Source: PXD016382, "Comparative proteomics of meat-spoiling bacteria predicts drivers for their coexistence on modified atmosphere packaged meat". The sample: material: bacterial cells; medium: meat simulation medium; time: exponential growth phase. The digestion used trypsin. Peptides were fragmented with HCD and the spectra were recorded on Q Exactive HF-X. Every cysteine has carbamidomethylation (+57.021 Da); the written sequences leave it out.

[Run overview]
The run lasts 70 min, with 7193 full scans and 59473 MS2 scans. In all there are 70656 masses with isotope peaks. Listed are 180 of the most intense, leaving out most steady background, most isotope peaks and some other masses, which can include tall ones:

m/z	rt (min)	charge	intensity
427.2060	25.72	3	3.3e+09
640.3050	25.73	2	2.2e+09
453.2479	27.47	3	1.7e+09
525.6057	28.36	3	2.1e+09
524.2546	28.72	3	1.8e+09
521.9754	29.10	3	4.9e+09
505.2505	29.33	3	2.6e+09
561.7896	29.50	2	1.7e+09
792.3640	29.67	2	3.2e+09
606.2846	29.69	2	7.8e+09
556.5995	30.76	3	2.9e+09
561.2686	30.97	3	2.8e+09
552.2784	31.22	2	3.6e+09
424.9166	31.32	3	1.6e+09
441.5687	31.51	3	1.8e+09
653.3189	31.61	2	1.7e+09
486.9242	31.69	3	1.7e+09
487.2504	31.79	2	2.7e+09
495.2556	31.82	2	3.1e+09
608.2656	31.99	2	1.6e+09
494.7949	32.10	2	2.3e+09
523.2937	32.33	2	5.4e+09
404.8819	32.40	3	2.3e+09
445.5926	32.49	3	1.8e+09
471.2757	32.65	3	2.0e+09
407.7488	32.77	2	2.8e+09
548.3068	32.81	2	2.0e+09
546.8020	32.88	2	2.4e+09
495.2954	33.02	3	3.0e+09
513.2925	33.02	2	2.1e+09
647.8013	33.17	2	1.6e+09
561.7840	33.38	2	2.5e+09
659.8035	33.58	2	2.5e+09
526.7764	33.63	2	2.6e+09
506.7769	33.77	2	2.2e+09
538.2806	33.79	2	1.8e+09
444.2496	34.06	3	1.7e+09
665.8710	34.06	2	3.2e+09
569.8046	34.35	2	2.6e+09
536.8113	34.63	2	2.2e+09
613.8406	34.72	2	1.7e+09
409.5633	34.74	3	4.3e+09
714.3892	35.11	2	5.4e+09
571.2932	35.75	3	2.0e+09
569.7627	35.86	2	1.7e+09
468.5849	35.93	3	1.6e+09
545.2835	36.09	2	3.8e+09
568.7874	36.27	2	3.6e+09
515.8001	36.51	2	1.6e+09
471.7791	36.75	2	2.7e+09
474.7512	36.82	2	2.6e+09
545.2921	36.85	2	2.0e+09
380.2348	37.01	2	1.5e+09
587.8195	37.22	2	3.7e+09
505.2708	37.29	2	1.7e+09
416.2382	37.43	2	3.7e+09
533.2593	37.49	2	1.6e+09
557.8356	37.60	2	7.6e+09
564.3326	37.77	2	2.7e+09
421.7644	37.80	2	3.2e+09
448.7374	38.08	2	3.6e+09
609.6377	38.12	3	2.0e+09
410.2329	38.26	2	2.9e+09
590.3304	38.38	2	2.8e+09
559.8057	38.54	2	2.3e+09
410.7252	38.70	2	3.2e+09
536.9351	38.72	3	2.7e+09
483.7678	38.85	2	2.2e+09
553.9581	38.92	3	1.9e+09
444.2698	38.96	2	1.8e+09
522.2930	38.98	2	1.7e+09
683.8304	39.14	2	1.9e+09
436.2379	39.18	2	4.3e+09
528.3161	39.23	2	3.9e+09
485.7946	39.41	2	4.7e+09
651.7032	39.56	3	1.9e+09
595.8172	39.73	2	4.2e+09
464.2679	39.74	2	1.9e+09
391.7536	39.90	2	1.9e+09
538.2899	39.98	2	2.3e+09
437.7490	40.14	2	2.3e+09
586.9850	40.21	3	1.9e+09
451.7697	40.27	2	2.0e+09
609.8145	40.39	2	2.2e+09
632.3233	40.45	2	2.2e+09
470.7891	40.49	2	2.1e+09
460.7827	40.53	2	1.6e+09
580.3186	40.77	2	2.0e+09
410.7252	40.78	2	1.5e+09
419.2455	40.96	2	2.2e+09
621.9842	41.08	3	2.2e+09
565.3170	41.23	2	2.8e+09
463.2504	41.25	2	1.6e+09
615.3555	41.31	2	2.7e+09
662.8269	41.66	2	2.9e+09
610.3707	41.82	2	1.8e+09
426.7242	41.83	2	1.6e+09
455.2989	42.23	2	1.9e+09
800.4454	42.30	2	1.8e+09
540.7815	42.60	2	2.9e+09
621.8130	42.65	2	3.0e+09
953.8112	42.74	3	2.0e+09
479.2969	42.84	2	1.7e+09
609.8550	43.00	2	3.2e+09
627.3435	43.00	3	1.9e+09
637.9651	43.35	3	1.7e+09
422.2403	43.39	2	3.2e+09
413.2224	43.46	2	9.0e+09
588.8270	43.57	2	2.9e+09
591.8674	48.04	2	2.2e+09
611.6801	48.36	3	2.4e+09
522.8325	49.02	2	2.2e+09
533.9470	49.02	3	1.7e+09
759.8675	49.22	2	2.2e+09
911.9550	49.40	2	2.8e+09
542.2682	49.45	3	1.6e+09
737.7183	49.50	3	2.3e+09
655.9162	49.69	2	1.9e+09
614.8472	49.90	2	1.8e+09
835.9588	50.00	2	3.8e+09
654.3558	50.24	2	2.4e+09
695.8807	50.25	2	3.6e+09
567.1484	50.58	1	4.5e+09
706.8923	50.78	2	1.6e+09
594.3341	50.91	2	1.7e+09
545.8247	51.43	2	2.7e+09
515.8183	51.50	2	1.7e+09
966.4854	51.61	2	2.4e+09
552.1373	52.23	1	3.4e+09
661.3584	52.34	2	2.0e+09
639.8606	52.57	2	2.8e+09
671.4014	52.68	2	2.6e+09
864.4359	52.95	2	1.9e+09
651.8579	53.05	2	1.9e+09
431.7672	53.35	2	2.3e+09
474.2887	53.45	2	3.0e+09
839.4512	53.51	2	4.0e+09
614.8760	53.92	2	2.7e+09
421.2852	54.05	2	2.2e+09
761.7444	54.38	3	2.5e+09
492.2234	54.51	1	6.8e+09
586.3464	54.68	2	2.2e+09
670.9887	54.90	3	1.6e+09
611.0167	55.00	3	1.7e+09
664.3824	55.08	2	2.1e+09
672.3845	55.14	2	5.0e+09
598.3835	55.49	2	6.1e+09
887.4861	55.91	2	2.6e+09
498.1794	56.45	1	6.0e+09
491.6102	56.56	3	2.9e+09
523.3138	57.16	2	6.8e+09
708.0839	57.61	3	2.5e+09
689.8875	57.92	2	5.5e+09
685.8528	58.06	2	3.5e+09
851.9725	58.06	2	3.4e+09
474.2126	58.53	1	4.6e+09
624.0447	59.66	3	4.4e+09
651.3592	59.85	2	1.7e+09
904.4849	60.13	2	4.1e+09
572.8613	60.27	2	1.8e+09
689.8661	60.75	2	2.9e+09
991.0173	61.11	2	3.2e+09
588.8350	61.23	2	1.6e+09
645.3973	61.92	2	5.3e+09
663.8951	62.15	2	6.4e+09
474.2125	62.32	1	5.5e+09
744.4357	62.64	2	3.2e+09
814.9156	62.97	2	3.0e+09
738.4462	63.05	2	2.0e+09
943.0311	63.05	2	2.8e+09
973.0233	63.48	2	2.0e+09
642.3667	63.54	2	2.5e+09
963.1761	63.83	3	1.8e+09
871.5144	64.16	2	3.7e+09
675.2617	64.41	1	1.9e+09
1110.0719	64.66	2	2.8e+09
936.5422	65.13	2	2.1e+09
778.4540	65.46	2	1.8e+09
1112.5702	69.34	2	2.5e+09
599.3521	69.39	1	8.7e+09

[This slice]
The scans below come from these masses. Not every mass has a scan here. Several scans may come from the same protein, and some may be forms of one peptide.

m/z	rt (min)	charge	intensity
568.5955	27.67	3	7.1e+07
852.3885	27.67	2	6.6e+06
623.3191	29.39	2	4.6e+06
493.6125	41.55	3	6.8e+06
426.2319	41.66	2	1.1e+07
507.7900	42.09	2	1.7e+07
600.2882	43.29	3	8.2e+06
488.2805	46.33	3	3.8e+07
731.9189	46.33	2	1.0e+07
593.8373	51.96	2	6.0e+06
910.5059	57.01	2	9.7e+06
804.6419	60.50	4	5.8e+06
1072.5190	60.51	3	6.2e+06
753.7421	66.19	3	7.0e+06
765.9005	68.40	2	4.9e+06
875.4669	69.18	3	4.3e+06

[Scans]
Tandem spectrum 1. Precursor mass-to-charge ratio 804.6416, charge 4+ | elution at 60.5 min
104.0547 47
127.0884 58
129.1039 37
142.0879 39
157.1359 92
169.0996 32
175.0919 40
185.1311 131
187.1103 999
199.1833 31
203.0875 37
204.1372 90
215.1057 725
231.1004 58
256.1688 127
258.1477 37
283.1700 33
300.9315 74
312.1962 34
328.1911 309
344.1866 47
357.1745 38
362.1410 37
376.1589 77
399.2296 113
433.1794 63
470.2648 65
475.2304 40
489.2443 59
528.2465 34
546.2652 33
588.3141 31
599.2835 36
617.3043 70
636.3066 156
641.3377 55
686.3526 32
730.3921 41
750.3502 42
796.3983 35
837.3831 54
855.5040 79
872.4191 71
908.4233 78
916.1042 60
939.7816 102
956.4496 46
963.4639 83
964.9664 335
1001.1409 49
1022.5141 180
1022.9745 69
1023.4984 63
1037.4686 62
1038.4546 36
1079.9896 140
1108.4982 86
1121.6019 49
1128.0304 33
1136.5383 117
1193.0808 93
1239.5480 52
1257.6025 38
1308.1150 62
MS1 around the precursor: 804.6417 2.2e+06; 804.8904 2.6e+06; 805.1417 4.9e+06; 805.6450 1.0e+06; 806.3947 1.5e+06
Candidates:
1. DVLAAMTELLDDPKAHQQMAEASNPYGDGK (99%)
Protein: UDP-N-acetylglucosamine 2-epimerase (non-hydrolyzing) (CKN69_01980, A0A7Z8D0H6)
Peak annotations:
y_2	204.1372
y_6	636.3066
y_7	750.3502
y_8	837.3831
y_9	908.4233
y_10	1037.4686
y_11	1108.4982
y_12	1239.5480
y_18 2+	964.9664
y_20 2+	1079.9896
y_21 2+	1136.5383
y_22 2+	1193.0808
y_23 2+	1257.6025
y_24 2+	1308.1150
y_24 3+	872.4191
y_25 3+	916.1042
y_26 3+	939.7816
y_27 3+	963.4639
y_28 3+	1001.1409
b_2	215.1057
b_3	328.1911
b_4	399.2296
b_5	470.2648
y_1-H2O	129.1039
y_18-NH3 2+	956.4496
y_21-NH3 2+	1128.0304
a_2	187.1103
internal-LA-CO	157.1359
internal-AM-CO	175.0919
internal-LA	185.1311
internal-AM	203.0875
internal-TE	231.1004
internal-LAA	256.1688
internal-TEL	344.1866
internal-MTE	362.1410
internal-AMTE	433.1794
internal-MTEL	475.2304
imm(M)	104.0547

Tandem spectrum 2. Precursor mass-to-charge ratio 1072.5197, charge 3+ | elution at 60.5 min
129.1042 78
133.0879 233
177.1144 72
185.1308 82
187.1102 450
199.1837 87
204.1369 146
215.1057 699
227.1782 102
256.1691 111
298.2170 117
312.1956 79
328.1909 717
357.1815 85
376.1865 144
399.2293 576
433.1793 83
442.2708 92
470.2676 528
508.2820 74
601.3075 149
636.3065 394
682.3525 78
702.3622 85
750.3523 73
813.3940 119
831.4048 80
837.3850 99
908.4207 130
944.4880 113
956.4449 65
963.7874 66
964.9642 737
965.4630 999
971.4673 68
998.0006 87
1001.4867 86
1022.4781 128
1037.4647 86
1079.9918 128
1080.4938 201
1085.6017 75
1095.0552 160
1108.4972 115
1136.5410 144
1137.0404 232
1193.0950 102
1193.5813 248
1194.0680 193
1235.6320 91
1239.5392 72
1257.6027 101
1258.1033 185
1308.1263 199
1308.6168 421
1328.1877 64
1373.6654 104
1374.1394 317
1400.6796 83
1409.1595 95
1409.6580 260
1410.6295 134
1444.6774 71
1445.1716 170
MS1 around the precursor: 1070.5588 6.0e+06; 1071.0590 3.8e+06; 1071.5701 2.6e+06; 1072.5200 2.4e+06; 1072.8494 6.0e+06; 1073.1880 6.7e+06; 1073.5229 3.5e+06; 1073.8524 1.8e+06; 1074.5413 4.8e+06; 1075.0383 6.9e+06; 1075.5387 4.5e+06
The same neutral mass as scan 1, at another charge and at about the same time. Recurring here: that scan's y_10, y_11, y_12, y_18 2+, y_20 2+, y_21 2+, y_23 2+ and y_24 2+.
Candidates:
1. DVLAAMTELLDDPKAHQQMAEASNPYGDGK (99%)
Protein: UDP-N-acetylglucosamine 2-epimerase (non-hydrolyzing) (CKN69_01980, A0A7Z8D0H6)
Peak annotations:
y_2	204.1369
y_4	376.1865
y_6	636.3065
y_7	750.3523
y_8	837.3850
y_9	908.4207
y_10	1037.4647
y_11	1108.4972
y_12	1239.5392
y_18 2+	964.9642
y_19 2+	1022.4781
y_20 2+	1079.9918
y_21 2+	1136.5410
y_23 2+	1257.6027
y_24 2+	1308.1263
y_26 2+	1409.1595
y_27 2+	1444.6774
b_2	215.1057
b_3	328.1909
b_4	399.2293
b_5	470.2676
b_6	601.3075
b_7	702.3622
b_8	831.4048
b_9	944.4880
y_1-H2O	129.1042
y_18-NH3 2+	956.4449
b_8-H2O	813.3940
a_2	187.1102
a_5	442.2708
internal-LA	185.1308
internal-LL-CO	199.1837
internal-LL	227.1782
internal-LAA	256.1691
internal-AMTE	433.1793
y_18 2+ 13C	965.4630
y_20 2+ 13C	1080.4938
y_21 2+ 13C	1137.0404
y_23 2+ 13C	1258.1033
y_24 2+ 13C	1308.6168
y_26 2+ 13C	1409.6580
y_27 2+ 13C	1445.1716

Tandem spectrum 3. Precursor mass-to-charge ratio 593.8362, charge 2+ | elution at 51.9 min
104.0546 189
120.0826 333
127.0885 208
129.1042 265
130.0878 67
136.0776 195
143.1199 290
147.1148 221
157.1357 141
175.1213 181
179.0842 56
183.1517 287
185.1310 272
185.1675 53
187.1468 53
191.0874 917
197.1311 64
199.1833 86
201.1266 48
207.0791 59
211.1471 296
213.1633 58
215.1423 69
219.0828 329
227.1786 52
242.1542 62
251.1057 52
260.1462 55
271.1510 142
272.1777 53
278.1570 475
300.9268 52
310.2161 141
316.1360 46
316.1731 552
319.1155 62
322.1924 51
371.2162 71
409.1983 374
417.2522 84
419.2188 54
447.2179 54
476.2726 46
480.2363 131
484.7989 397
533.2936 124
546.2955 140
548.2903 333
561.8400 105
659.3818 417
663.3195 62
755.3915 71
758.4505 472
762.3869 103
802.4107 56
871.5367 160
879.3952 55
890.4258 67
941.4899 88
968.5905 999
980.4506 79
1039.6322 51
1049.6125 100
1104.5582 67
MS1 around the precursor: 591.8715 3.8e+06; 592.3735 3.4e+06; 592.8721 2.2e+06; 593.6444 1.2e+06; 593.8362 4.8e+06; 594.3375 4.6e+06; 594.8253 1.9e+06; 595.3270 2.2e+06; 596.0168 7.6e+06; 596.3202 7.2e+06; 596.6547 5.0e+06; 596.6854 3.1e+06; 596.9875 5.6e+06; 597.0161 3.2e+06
Candidates:
1. M(+15.99)APLVLELER (99%)
Protein: UDP-N-acetylglucosamine 2-epimerase (non-hydrolyzing) (CKN69_01980, A0A7Z8D0H6)
Peak annotations:
y_1	175.1213
y_3	417.2522
y_4	546.2955
y_5	659.3818
y_6	758.4505
y_7	871.5367
y_8	968.5905
y_8 2+	484.7989
y_9	1039.6322
b_2	219.0828
b_3	316.1360
y_6-NH3 2+	371.2162
a_2	191.0874
p-CH4SO 2+	561.8400
internal-PLV	310.2161
imm(M)	104.0546

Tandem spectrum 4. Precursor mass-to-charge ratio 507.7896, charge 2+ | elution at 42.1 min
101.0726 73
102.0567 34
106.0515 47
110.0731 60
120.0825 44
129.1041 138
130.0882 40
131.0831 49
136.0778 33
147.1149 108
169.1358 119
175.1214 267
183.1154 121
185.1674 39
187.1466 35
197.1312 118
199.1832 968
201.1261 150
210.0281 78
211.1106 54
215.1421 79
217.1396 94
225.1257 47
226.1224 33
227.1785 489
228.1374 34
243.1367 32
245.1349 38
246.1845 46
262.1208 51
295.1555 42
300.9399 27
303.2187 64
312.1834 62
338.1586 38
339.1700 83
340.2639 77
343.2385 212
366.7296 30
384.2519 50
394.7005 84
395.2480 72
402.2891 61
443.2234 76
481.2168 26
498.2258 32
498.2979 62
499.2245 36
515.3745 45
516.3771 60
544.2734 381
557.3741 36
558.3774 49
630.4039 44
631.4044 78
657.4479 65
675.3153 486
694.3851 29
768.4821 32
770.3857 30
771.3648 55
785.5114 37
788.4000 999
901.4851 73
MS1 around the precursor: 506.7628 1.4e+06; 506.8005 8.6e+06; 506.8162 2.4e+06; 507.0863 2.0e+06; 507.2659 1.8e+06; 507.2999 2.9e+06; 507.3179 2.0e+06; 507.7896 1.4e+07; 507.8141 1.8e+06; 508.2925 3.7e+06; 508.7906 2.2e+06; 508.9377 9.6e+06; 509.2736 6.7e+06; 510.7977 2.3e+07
Candidates:
1. LILMTMHR (99%)
Protein: UDP-N-acetylglucosamine 2-epimerase (non-hydrolyzing) (CKN69_01980, A0A7Z8D0H6)
Peak annotations:
y_1	175.1214
y_2	312.1834
y_3	443.2234
y_4	544.2734
y_5	675.3153
y_5 2+	338.1586
y_6	788.4000
y_6 2+	394.7005
y_7	901.4851
b_2	227.1785
b_3	340.2639
y_2-NH3	295.1555
y_6-H2O	770.3857
a_2	199.1832
internal-LM-CO	217.1396
internal-LM	245.1349
imm(H)	110.0731

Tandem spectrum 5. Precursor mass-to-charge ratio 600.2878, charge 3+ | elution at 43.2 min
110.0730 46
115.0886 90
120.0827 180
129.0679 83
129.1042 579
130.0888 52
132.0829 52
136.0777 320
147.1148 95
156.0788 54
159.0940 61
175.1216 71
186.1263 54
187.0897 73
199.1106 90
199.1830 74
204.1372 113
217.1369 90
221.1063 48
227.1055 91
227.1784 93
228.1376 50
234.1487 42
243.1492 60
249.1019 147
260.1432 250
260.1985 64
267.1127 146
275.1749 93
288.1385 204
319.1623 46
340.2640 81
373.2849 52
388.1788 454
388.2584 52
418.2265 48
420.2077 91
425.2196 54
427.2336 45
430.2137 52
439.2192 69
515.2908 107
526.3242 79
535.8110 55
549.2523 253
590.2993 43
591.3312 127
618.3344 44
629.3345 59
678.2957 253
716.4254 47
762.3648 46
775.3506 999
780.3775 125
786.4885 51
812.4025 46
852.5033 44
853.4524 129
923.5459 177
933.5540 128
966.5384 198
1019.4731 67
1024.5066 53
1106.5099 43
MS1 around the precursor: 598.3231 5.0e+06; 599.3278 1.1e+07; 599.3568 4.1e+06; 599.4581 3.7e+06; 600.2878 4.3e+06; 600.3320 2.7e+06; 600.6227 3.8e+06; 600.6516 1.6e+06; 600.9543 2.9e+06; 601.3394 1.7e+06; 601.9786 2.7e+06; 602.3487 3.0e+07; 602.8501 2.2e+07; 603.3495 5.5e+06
Candidates:
1. TWNKYSPFPEEMNR (99%)
Protein: UDP-N-acetylglucosamine 2-epimerase (non-hydrolyzing) (CKN69_01980, A0A7Z8D0H6)
Peak annotations:
y_1	175.1216
y_3	420.2077
y_4	549.2523
y_5	678.2957
y_6	775.3506
y_6 2+	388.1788
y_8	1019.4731
y_9	1106.5099
b_2	288.1385
b_6	780.3775
b_7 2+	439.2192
b_8	1024.5066
b_6-H2O	762.3648
b_7-H2O 2+	430.2137
a_2	260.1432
internal-PE-CO	199.1106
internal-PE	227.1055
internal-NK	243.1492
imm(F)	120.0827
imm(Y)	136.0777
imm(W)	159.0940
Likely interfering peptide: EHFDGLIIAGK (2+), giving y_1 147.1148, y_2 204.1372, b_2 267.1127, y_3 275.1749, y_4 388.2584, b_7 812.4025, y_9 933.5540

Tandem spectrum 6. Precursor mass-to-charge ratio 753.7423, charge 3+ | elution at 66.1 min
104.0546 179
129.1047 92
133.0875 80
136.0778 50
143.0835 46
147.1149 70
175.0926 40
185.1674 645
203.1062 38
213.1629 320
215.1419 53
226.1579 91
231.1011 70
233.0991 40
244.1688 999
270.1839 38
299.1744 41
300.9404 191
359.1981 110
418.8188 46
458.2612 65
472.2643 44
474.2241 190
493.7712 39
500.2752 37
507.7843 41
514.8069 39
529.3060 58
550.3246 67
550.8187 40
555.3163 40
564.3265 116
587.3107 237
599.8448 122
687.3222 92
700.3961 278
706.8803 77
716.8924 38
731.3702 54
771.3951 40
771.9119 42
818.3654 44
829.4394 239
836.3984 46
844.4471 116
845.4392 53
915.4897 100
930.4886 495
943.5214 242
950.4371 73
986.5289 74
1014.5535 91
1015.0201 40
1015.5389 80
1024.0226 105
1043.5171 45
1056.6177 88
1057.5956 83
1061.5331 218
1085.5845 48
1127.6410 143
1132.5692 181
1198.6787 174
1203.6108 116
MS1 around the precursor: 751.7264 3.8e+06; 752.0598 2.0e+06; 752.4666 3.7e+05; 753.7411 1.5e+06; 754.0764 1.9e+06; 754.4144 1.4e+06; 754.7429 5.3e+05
Candidates:
1. LVGTETKDVLAAMTELLDDPK (99%)
Protein: UDP-N-acetylglucosamine 2-epimerase (non-hydrolyzing) (CKN69_01980, A0A7Z8D0H6)
Peak annotations:
y_1	147.1149
y_2	244.1688
y_3	359.1981
y_4	474.2241
y_5	587.3107
y_6	700.3961
y_7	829.4394
y_8	930.4886
y_9	1061.5331
y_10	1132.5692
y_11	1203.6108
y_19 2+	1024.0226
b_2	213.1629
b_3	270.1839
b_5	500.2752
b_8	844.4471
b_9	943.5214
b_9 2+	472.2643
b_10	1056.6177
b_11	1127.6410
b_11 2+	564.3265
b_12	1198.6787
b_12 2+	599.8448
y_1-H2O	129.1047
y_2-H2O	226.1579
y_9-H2O	1043.5171
y_19-H2O 2+	1015.0201
b_11-H2O 2+	555.3163
b_14-H2O 2+	706.8803
a_2	185.1674
internal-AA	143.0835
internal-TE-CO	203.1062
internal-TE	231.1011
internal-MT	233.0991
imm(M)	104.0546

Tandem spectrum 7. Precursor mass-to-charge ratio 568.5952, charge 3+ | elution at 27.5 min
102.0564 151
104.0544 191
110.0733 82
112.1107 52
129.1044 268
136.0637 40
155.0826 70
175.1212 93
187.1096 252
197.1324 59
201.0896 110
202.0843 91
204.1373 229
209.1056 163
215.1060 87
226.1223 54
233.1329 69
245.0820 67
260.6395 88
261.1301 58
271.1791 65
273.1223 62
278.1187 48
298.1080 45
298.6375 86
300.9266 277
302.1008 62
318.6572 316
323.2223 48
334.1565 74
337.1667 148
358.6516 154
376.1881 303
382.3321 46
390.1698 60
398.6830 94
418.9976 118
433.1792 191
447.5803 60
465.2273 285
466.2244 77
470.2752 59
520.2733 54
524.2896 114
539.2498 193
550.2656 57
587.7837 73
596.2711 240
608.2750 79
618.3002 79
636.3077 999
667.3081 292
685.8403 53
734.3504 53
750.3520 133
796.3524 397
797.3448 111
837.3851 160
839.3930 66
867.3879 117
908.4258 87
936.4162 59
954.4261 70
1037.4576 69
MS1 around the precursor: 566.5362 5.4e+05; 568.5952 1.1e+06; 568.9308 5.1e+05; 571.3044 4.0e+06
Against scan 2, this peptide measures about 1511.77 Da lighter. Recurring here: that scan's y_2, y_4, y_6, y_7, y_8 and y_9.
Candidates:
1. AHQQMAEASNPYGDGK (99%)
Protein: UDP-N-acetylglucosamine 2-epimerase (non-hydrolyzing) (CKN69_01980, A0A7Z8D0H6)
Peak annotations:
y_2	204.1373
y_4	376.1881
y_5	539.2498
y_6	636.3077
y_6 2+	318.6572
y_7	750.3520
y_8	837.3851
y_9	908.4258
b_2	209.1056
b_3	337.1667
b_4	465.2273
b_5	596.2711
b_5 2+	298.6375
b_6	667.3081
b_6 2+	334.1565
b_7	796.3524
b_7 2+	398.6830
b_8	867.3879
b_9	954.4261
y_1-H2O	129.1044
y_2-NH3	187.1096
y_6-H2O	618.3002
b_7-NH3 2+	390.1698
b_9-H2O	936.4162
a_8	839.3930
internal-AE	201.0896
internal-SN	202.0843
internal-ASN	273.1223
internal-PYGD	433.1792
imm(E)	102.0564
imm(M)	104.0544
imm(H)	110.0733

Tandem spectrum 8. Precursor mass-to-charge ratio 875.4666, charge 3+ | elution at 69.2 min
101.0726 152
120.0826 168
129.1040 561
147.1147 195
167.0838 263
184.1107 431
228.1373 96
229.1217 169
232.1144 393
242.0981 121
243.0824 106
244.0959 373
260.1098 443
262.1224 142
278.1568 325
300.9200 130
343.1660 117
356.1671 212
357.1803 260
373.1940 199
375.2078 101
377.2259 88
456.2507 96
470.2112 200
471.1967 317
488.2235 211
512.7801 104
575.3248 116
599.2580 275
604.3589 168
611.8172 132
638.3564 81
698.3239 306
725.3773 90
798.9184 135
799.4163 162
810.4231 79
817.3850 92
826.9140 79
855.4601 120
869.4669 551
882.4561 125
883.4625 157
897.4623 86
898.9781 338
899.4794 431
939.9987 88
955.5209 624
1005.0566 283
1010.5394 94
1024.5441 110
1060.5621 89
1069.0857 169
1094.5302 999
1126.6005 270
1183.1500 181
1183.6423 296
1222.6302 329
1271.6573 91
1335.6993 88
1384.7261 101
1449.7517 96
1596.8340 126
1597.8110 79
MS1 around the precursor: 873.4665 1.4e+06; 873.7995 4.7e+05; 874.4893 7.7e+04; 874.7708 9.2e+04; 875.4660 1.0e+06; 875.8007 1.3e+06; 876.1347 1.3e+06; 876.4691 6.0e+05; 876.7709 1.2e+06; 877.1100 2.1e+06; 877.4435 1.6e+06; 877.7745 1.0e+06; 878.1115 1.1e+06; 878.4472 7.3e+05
Candidates:
1. QMLDQVLSIFNIKPDYDLNVMK (99%)
Protein: UDP-N-acetylglucosamine 2-epimerase (non-hydrolyzing) (CKN69_01980, A0A7Z8D0H6)
Peak annotations:
y_1	147.1147
y_2	278.1568
y_3	377.2259
y_5	604.3589
y_7	882.4561
y_9	1094.5302
y_10	1222.6302
y_10 2+	611.8172
y_12	1449.7517
y_12 2+	725.3773
y_13	1596.8340
y_13 2+	798.9184
y_14 2+	855.4601
y_15 2+	898.9781
y_16 2+	955.5209
y_17 2+	1005.0566
y_18 2+	1069.0857
y_19 2+	1126.6005
y_20 2+	1183.1500
b_2	260.1098
b_3	373.1940
b_4	488.2235
y_1-H2O	129.1040
y_18-NH3 2+	1060.5621
b_2-H2O	242.0981
b_2-NH3	243.0824
b_3-NH3	356.1671
b_4-H2O	470.2112
b_4-NH3	471.1967
b_5-NH3	599.2580
b_6-NH3	698.3239
b_7-H2O	810.4231
b_8-H2O	897.4623
b_9-H2O	1010.5394
b_11-H2O	1271.6573
a_1	101.0726
a_2	232.1144
p-H2O 3+	869.4669
internal-QV	228.1373
internal-LD	229.1217
internal-DQ	244.0959
internal-FN	262.1224
internal-DQV	343.1660
internal-LDQ	357.1803
internal-IFN	375.2078
internal-LDQV	456.2507
imm(F)	120.0826
y_13 2+ 13C	799.4163
y_15 2+ 13C	899.4794
y_20 2+ 13C	1183.6423

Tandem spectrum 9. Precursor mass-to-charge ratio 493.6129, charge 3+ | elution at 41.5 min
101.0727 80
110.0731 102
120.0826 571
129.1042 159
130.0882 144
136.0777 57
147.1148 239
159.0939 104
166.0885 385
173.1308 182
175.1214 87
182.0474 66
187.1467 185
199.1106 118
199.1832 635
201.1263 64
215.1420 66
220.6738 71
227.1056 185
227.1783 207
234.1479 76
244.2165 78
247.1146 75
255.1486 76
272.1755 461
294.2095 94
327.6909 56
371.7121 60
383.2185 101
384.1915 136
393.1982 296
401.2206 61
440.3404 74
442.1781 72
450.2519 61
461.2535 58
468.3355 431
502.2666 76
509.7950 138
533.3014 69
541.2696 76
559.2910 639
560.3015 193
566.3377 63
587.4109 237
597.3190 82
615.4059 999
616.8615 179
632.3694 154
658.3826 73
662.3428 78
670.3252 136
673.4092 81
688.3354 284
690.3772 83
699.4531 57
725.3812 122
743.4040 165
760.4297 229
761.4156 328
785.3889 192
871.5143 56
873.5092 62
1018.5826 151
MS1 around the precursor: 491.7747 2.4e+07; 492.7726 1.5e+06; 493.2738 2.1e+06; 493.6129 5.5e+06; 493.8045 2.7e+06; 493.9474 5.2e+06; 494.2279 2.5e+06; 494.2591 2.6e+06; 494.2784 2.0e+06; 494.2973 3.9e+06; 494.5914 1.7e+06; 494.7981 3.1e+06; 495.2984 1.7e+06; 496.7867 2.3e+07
Candidates:
1. VM(+15.99)TIFGTRPEAIK (99%)
Protein: UDP-N-acetylglucosamine 2-epimerase (non-hydrolyzing) (CKN69_01980, A0A7Z8D0H6)
Peak annotations:
y_1	147.1148
y_8	871.5143
y_9	1018.5826
y_9 2+	509.7950
y_10 2+	566.3377
y_11 2+	616.8615
y_12 2+	690.3772
b_2	247.1146
b_4	461.2535
y_1-H2O	129.1042
y_1-NH3	130.0882
y_12-CH4SO 2+	658.3826
imm(F)	120.0826

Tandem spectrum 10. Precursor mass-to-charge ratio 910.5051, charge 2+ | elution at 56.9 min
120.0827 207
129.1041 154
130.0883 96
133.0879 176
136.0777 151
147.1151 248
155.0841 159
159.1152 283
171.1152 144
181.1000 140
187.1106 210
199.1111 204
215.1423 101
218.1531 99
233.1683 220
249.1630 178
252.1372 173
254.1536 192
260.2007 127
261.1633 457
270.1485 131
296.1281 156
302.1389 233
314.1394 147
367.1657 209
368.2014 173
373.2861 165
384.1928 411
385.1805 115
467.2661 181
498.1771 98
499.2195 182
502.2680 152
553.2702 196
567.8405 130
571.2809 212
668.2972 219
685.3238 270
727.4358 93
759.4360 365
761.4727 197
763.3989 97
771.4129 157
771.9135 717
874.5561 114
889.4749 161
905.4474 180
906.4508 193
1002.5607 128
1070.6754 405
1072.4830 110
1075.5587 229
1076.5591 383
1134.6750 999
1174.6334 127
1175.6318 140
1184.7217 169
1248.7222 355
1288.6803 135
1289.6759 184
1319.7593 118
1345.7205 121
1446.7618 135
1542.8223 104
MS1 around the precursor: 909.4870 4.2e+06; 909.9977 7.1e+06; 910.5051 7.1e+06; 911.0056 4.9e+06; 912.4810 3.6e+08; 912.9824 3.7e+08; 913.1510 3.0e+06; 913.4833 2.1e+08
Candidates:
1. IFITGNTAIDALNETVK (98%)
Protein: UDP-N-acetylglucosamine 2-epimerase (non-hydrolyzing) (CKN69_01980, A0A7Z8D0H6)
Peak annotations:
y_1	147.1151
y_8	889.4749
y_9	1002.5607
y_12	1288.6803
y_13	1345.7205
y_14	1446.7618
b_2	261.1633
y_1-H2O	129.1041
y_1-NH3	130.0883
y_15-NH3	1542.8223
y_15-NH3 2+	771.9135
a_2	233.1683
imm(F)	120.0827
y_12 13C	1289.6759
Likely interfering peptide: SVDPTANPYLAM(+15.99)AVLLK (2+), giving b_2 187.1106, y_2 260.2007, b_3 302.1389, y_3 373.2861, b_6 571.2809, b_7 685.3238, y_7 761.4727, y_8 874.5561, y_10 1134.6750, y_11 1248.7222, y_12 1319.7593

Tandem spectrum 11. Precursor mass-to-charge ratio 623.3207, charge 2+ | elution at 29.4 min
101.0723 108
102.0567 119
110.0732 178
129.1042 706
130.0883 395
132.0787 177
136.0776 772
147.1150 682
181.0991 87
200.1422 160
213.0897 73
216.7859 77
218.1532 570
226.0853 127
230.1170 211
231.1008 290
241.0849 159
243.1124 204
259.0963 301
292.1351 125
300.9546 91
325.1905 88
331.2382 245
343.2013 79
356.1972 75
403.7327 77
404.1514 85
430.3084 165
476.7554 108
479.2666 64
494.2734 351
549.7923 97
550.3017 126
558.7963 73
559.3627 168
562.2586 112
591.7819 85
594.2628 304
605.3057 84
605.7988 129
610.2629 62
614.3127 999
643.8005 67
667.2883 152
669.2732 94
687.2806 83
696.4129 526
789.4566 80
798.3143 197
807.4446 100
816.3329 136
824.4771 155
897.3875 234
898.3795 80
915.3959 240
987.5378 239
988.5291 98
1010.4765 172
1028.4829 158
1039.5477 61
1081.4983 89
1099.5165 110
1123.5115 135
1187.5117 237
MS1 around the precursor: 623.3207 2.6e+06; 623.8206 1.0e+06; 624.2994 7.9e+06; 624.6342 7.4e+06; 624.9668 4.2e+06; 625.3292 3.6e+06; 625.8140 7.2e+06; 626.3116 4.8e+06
Candidates:
1. EEYQHEVLAK (99%)
Protein: UDP-N-acetylglucosamine 2-epimerase (non-hydrolyzing) (CKN69_01980, A0A7Z8D0H6)
Peak annotations:
y_1	147.1150
y_2	218.1532
y_3	331.2382
y_4	430.3084
y_6	696.4129
y_7	824.4771
y_8	987.5378
y_8 2+	494.2734
y_9 2+	558.7963
b_2	259.0963
b_5	687.2806
b_6	816.3329
b_7	915.3959
b_8	1028.4829
b_9	1099.5165
y_1-H2O	129.1042
y_1-NH3	130.0883
y_2-H2O	200.1422
y_7-NH3	807.4446
y_7-H2O 2+	403.7327
y_9-H2O 2+	549.7923
b_2-H2O	241.0849
b_3-H2O	404.1514
b_5-H2O	669.2732
b_6-H2O	798.3143
b_7-H2O	897.3875
b_8-H2O	1010.4765
a_1	102.0567
a_2	231.1008
p-H2O 2+	614.3127
internal-YQ	292.1351
internal-HEVL	479.2666
imm(Q)	101.0723
imm(H)	110.0732
imm(Y)	136.0776

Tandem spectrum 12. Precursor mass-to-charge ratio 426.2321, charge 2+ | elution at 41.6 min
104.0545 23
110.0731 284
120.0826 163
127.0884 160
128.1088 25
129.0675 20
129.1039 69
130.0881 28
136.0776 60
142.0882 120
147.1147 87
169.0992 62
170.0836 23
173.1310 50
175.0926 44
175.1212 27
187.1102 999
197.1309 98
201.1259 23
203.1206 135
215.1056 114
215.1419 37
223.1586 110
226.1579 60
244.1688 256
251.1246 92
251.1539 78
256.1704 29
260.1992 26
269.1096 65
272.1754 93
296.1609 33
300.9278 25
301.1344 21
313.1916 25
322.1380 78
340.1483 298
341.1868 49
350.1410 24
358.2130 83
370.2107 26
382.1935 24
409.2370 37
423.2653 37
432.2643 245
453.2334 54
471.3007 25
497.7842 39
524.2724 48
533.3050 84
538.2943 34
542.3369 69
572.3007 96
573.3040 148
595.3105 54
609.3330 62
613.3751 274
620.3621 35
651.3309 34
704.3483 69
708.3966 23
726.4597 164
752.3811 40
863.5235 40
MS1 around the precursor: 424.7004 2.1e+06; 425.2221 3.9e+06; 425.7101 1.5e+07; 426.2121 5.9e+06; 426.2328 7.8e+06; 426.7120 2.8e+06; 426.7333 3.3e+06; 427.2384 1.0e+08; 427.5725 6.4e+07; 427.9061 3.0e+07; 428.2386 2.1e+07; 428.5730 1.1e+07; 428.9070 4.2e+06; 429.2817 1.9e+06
Candidates:
1. EIADYLK (80%)
Peak annotations:
y_1	147.1147
y_2	260.1992
y_3	423.2653
y_4	538.2943
y_5	609.3330
y_1-H2O	129.1039
y_1-NH3	130.0881
b_3-H2O	296.1609
a_2	215.1419
imm(Y)	136.0776

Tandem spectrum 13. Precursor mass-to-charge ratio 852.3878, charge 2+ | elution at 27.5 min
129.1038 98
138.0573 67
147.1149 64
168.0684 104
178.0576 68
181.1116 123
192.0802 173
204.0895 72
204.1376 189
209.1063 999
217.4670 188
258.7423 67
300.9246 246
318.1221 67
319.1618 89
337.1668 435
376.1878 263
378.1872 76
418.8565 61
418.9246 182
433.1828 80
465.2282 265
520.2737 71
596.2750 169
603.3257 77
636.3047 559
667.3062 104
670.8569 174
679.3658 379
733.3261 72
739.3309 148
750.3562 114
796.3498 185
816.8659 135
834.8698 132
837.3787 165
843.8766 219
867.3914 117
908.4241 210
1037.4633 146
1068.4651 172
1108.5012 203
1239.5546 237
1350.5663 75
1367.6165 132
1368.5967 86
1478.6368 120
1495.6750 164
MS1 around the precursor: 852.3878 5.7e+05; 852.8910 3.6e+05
The same neutral mass as scan 7, at another charge and at about the same time. Shared peaks include that scan's b_7, b_8, y_2, y_4, y_6, y_7, y_8 and y_9.
Candidates:
1. AHQQMAEASNPYGDGK (99%)
Protein: UDP-N-acetylglucosamine 2-epimerase (non-hydrolyzing) (CKN69_01980, A0A7Z8D0H6)
Peak annotations:
y_1	147.1149
y_2	204.1376
y_3	319.1618
y_4	376.1878
y_6	636.3047
y_7	750.3562
y_8	837.3787
y_9	908.4241
y_10	1037.4633
y_11	1108.5012
y_12	1239.5546
y_13	1367.6165
y_14	1495.6750
y_15 2+	816.8659
b_2	209.1063
b_3	337.1668
b_4	465.2282
b_5	596.2750
b_6	667.3062
b_7	796.3498
b_8	867.3914
b_10	1068.4651
y_1-H2O	129.1038
y_7-NH3	733.3261
y_13-NH3	1350.5663
y_14-NH3	1478.6368
y_14-H2O 2+	739.3309
b_13-NH3	1368.5967
a_2	181.1116
p-NH3 2+	843.8766

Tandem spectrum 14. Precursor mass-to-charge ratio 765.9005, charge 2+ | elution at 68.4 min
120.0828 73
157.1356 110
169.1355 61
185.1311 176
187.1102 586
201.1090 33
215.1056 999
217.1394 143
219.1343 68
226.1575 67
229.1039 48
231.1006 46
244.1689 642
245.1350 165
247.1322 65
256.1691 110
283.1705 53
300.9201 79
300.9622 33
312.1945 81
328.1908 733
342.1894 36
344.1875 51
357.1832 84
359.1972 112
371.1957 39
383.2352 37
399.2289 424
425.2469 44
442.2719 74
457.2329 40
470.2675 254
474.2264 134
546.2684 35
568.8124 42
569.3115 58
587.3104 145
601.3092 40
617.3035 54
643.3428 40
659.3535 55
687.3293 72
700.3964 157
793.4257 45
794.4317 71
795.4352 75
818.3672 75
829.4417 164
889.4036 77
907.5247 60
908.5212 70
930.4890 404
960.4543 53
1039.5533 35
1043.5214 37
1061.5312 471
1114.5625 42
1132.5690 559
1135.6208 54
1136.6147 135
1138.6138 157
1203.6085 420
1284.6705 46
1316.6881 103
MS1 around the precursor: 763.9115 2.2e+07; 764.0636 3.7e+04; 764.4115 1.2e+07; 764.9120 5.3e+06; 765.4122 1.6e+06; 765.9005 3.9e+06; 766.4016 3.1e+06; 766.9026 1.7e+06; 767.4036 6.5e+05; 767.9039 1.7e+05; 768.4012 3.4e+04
Compared with scan 6, the neutral mass is about 728.42 Da lighter. Recurring here: that scan's y_4, y_5, y_6, y_7, y_8, y_9, y_10 and y_11. Shifted by that mass: that scan's b_9 to 215.1056 (b_2 here), b_10 to 328.1908 (b_3 here), b_11 to 399.2289 (b_4 here), b_12 to 470.2675 (b_5 here).
Candidates:
1. DVLAAMTELLDDPK (99%)
Protein: UDP-N-acetylglucosamine 2-epimerase (non-hydrolyzing) (CKN69_01980, A0A7Z8D0H6)
Peak annotations:
y_2	244.1689
y_3	359.1972
y_4	474.2264
y_5	587.3104
y_6	700.3964
y_7	829.4417
y_8	930.4890
y_9	1061.5312
y_10	1132.5690
y_11	1203.6085
y_12	1316.6881
b_2	215.1056
b_3	328.1908
b_4	399.2289
b_5	470.2675
b_6	601.3092
y_2-H2O	226.1575
y_8-NH3 2+	457.2329
y_9-H2O	1043.5214
y_10-H2O	1114.5625
b_10-H2O	1039.5533
a_2	187.1102
a_5	442.2719
internal-LA-CO	157.1356
internal-LA	185.1311
internal-TE	231.1006
internal-LAA	256.1691
internal-TEL	344.1875

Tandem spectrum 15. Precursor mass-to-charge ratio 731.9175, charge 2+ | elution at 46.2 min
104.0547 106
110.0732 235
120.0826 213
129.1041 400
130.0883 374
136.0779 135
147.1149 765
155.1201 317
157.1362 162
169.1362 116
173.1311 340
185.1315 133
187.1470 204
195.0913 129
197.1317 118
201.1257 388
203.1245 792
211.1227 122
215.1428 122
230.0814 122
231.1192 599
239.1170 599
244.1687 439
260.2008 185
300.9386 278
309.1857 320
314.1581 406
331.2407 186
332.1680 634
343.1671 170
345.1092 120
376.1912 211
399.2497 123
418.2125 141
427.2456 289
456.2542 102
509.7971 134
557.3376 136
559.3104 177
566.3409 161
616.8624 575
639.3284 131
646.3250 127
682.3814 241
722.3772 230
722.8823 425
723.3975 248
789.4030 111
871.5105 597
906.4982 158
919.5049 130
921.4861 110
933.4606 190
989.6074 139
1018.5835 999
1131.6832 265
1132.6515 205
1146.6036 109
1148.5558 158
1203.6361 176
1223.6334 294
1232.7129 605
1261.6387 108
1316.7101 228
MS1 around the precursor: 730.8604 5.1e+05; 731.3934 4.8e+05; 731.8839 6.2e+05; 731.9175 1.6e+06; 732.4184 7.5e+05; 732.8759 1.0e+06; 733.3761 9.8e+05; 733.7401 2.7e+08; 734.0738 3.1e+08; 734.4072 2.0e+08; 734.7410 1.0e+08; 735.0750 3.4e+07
Against scan 9, the neutral mass is about 16.00 Da lighter. Recurring here: that scan's y_1, y_8, y_9, y_9 2+, y_10 2+ and y_11 2+. Shifted by that mass, divided by the ion's charge: that scan's b_2 to 231.1192, y_12 2+ to 682.3814.
Candidates:
1. VMTIFGTRPEAIK (99%)
Protein: UDP-N-acetylglucosamine 2-epimerase (non-hydrolyzing) (CKN69_01980, A0A7Z8D0H6)
Peak annotations:
y_1	147.1149
y_2	260.2008
y_3	331.2407
y_5	557.3376
y_8	871.5105
y_9	1018.5835
y_9 2+	509.7971
y_10 2+	566.3409
y_11	1232.7129
y_11 2+	616.8624
y_12 2+	682.3814
b_2	231.1192
b_3	332.1680
b_8	906.4982
b_11	1203.6361
b_12	1316.7101
y_1-H2O	129.1041
y_1-NH3	130.0883
b_3-H2O	314.1581
b_4-H2O	427.2456
a_2	203.1245
p-NH3 2+	723.3975
internal-AI-CO	157.1362
internal-AI	185.1315
internal-TI-CO	187.1470
internal-TI-H2O	197.1317
internal-TI	215.1428
imm(M)	104.0547
imm(F)	120.0826

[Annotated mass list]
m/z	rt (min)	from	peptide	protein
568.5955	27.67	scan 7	AHQQMAEASNPYGDGK	UDP-N-acetylglucosamine 2-epimerase (non-hydrolyzing) (A0A7Z8D0H6)
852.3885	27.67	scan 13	AHQQMAEASNPYGDGK	UDP-N-acetylglucosamine 2-epimerase (non-hydrolyzing) (A0A7Z8D0H6)
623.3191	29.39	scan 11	EEYQHEVLAK	UDP-N-acetylglucosamine 2-epimerase (non-hydrolyzing) (A0A7Z8D0H6)
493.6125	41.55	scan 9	VM(+15.99)TIFGTRPEAIK	UDP-N-acetylglucosamine 2-epimerase (non-hydrolyzing) (A0A7Z8D0H6)
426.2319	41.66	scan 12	EIADYLK (uncertain)	-
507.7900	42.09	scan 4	LILMTMHR	UDP-N-acetylglucosamine 2-epimerase (non-hydrolyzing) (A0A7Z8D0H6)
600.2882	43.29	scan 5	TWNKYSPFPEEMNR	UDP-N-acetylglucosamine 2-epimerase (non-hydrolyzing) (A0A7Z8D0H6)
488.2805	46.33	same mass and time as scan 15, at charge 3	VMTIFGTRPEAIK	UDP-N-acetylglucosamine 2-epimerase (non-hydrolyzing) (A0A7Z8D0H6)
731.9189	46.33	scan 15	VMTIFGTRPEAIK	UDP-N-acetylglucosamine 2-epimerase (non-hydrolyzing) (A0A7Z8D0H6)
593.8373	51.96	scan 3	M(+15.99)APLVLELER	UDP-N-acetylglucosamine 2-epimerase (non-hydrolyzing) (A0A7Z8D0H6)
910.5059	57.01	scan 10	IFITGNTAIDALNETVK	UDP-N-acetylglucosamine 2-epimerase (non-hydrolyzing) (A0A7Z8D0H6)
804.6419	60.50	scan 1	DVLAAMTELLDDPKAHQQMAEASNPYGDGK	UDP-N-acetylglucosamine 2-epimerase (non-hydrolyzing) (A0A7Z8D0H6)
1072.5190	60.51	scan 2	DVLAAMTELLDDPKAHQQMAEASNPYGDGK	UDP-N-acetylglucosamine 2-epimerase (non-hydrolyzing) (A0A7Z8D0H6)
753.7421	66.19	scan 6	LVGTETKDVLAAMTELLDDPK	UDP-N-acetylglucosamine 2-epimerase (non-hydrolyzing) (A0A7Z8D0H6)
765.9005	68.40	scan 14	DVLAAMTELLDDPK	UDP-N-acetylglucosamine 2-epimerase (non-hydrolyzing) (A0A7Z8D0H6)
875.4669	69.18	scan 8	QMLDQVLSIFNIKPDYDLNVMK	UDP-N-acetylglucosamine 2-epimerase (non-hydrolyzing) (A0A7Z8D0H6)

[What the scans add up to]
- Scans 1, 2, 3, 4, 5, 6, 7, 8, 9, 10, 11, 13, 14 and 15: 11 peptides of UDP-N-acetylglucosamine 2-epimerase (non-hydrolyzing) (CKN69_01980, A0A7Z8D0H6). These scans cover residues 6-28, 45-66, 126-139, 170-196, 203-210 and 320-356 of its 382 residues.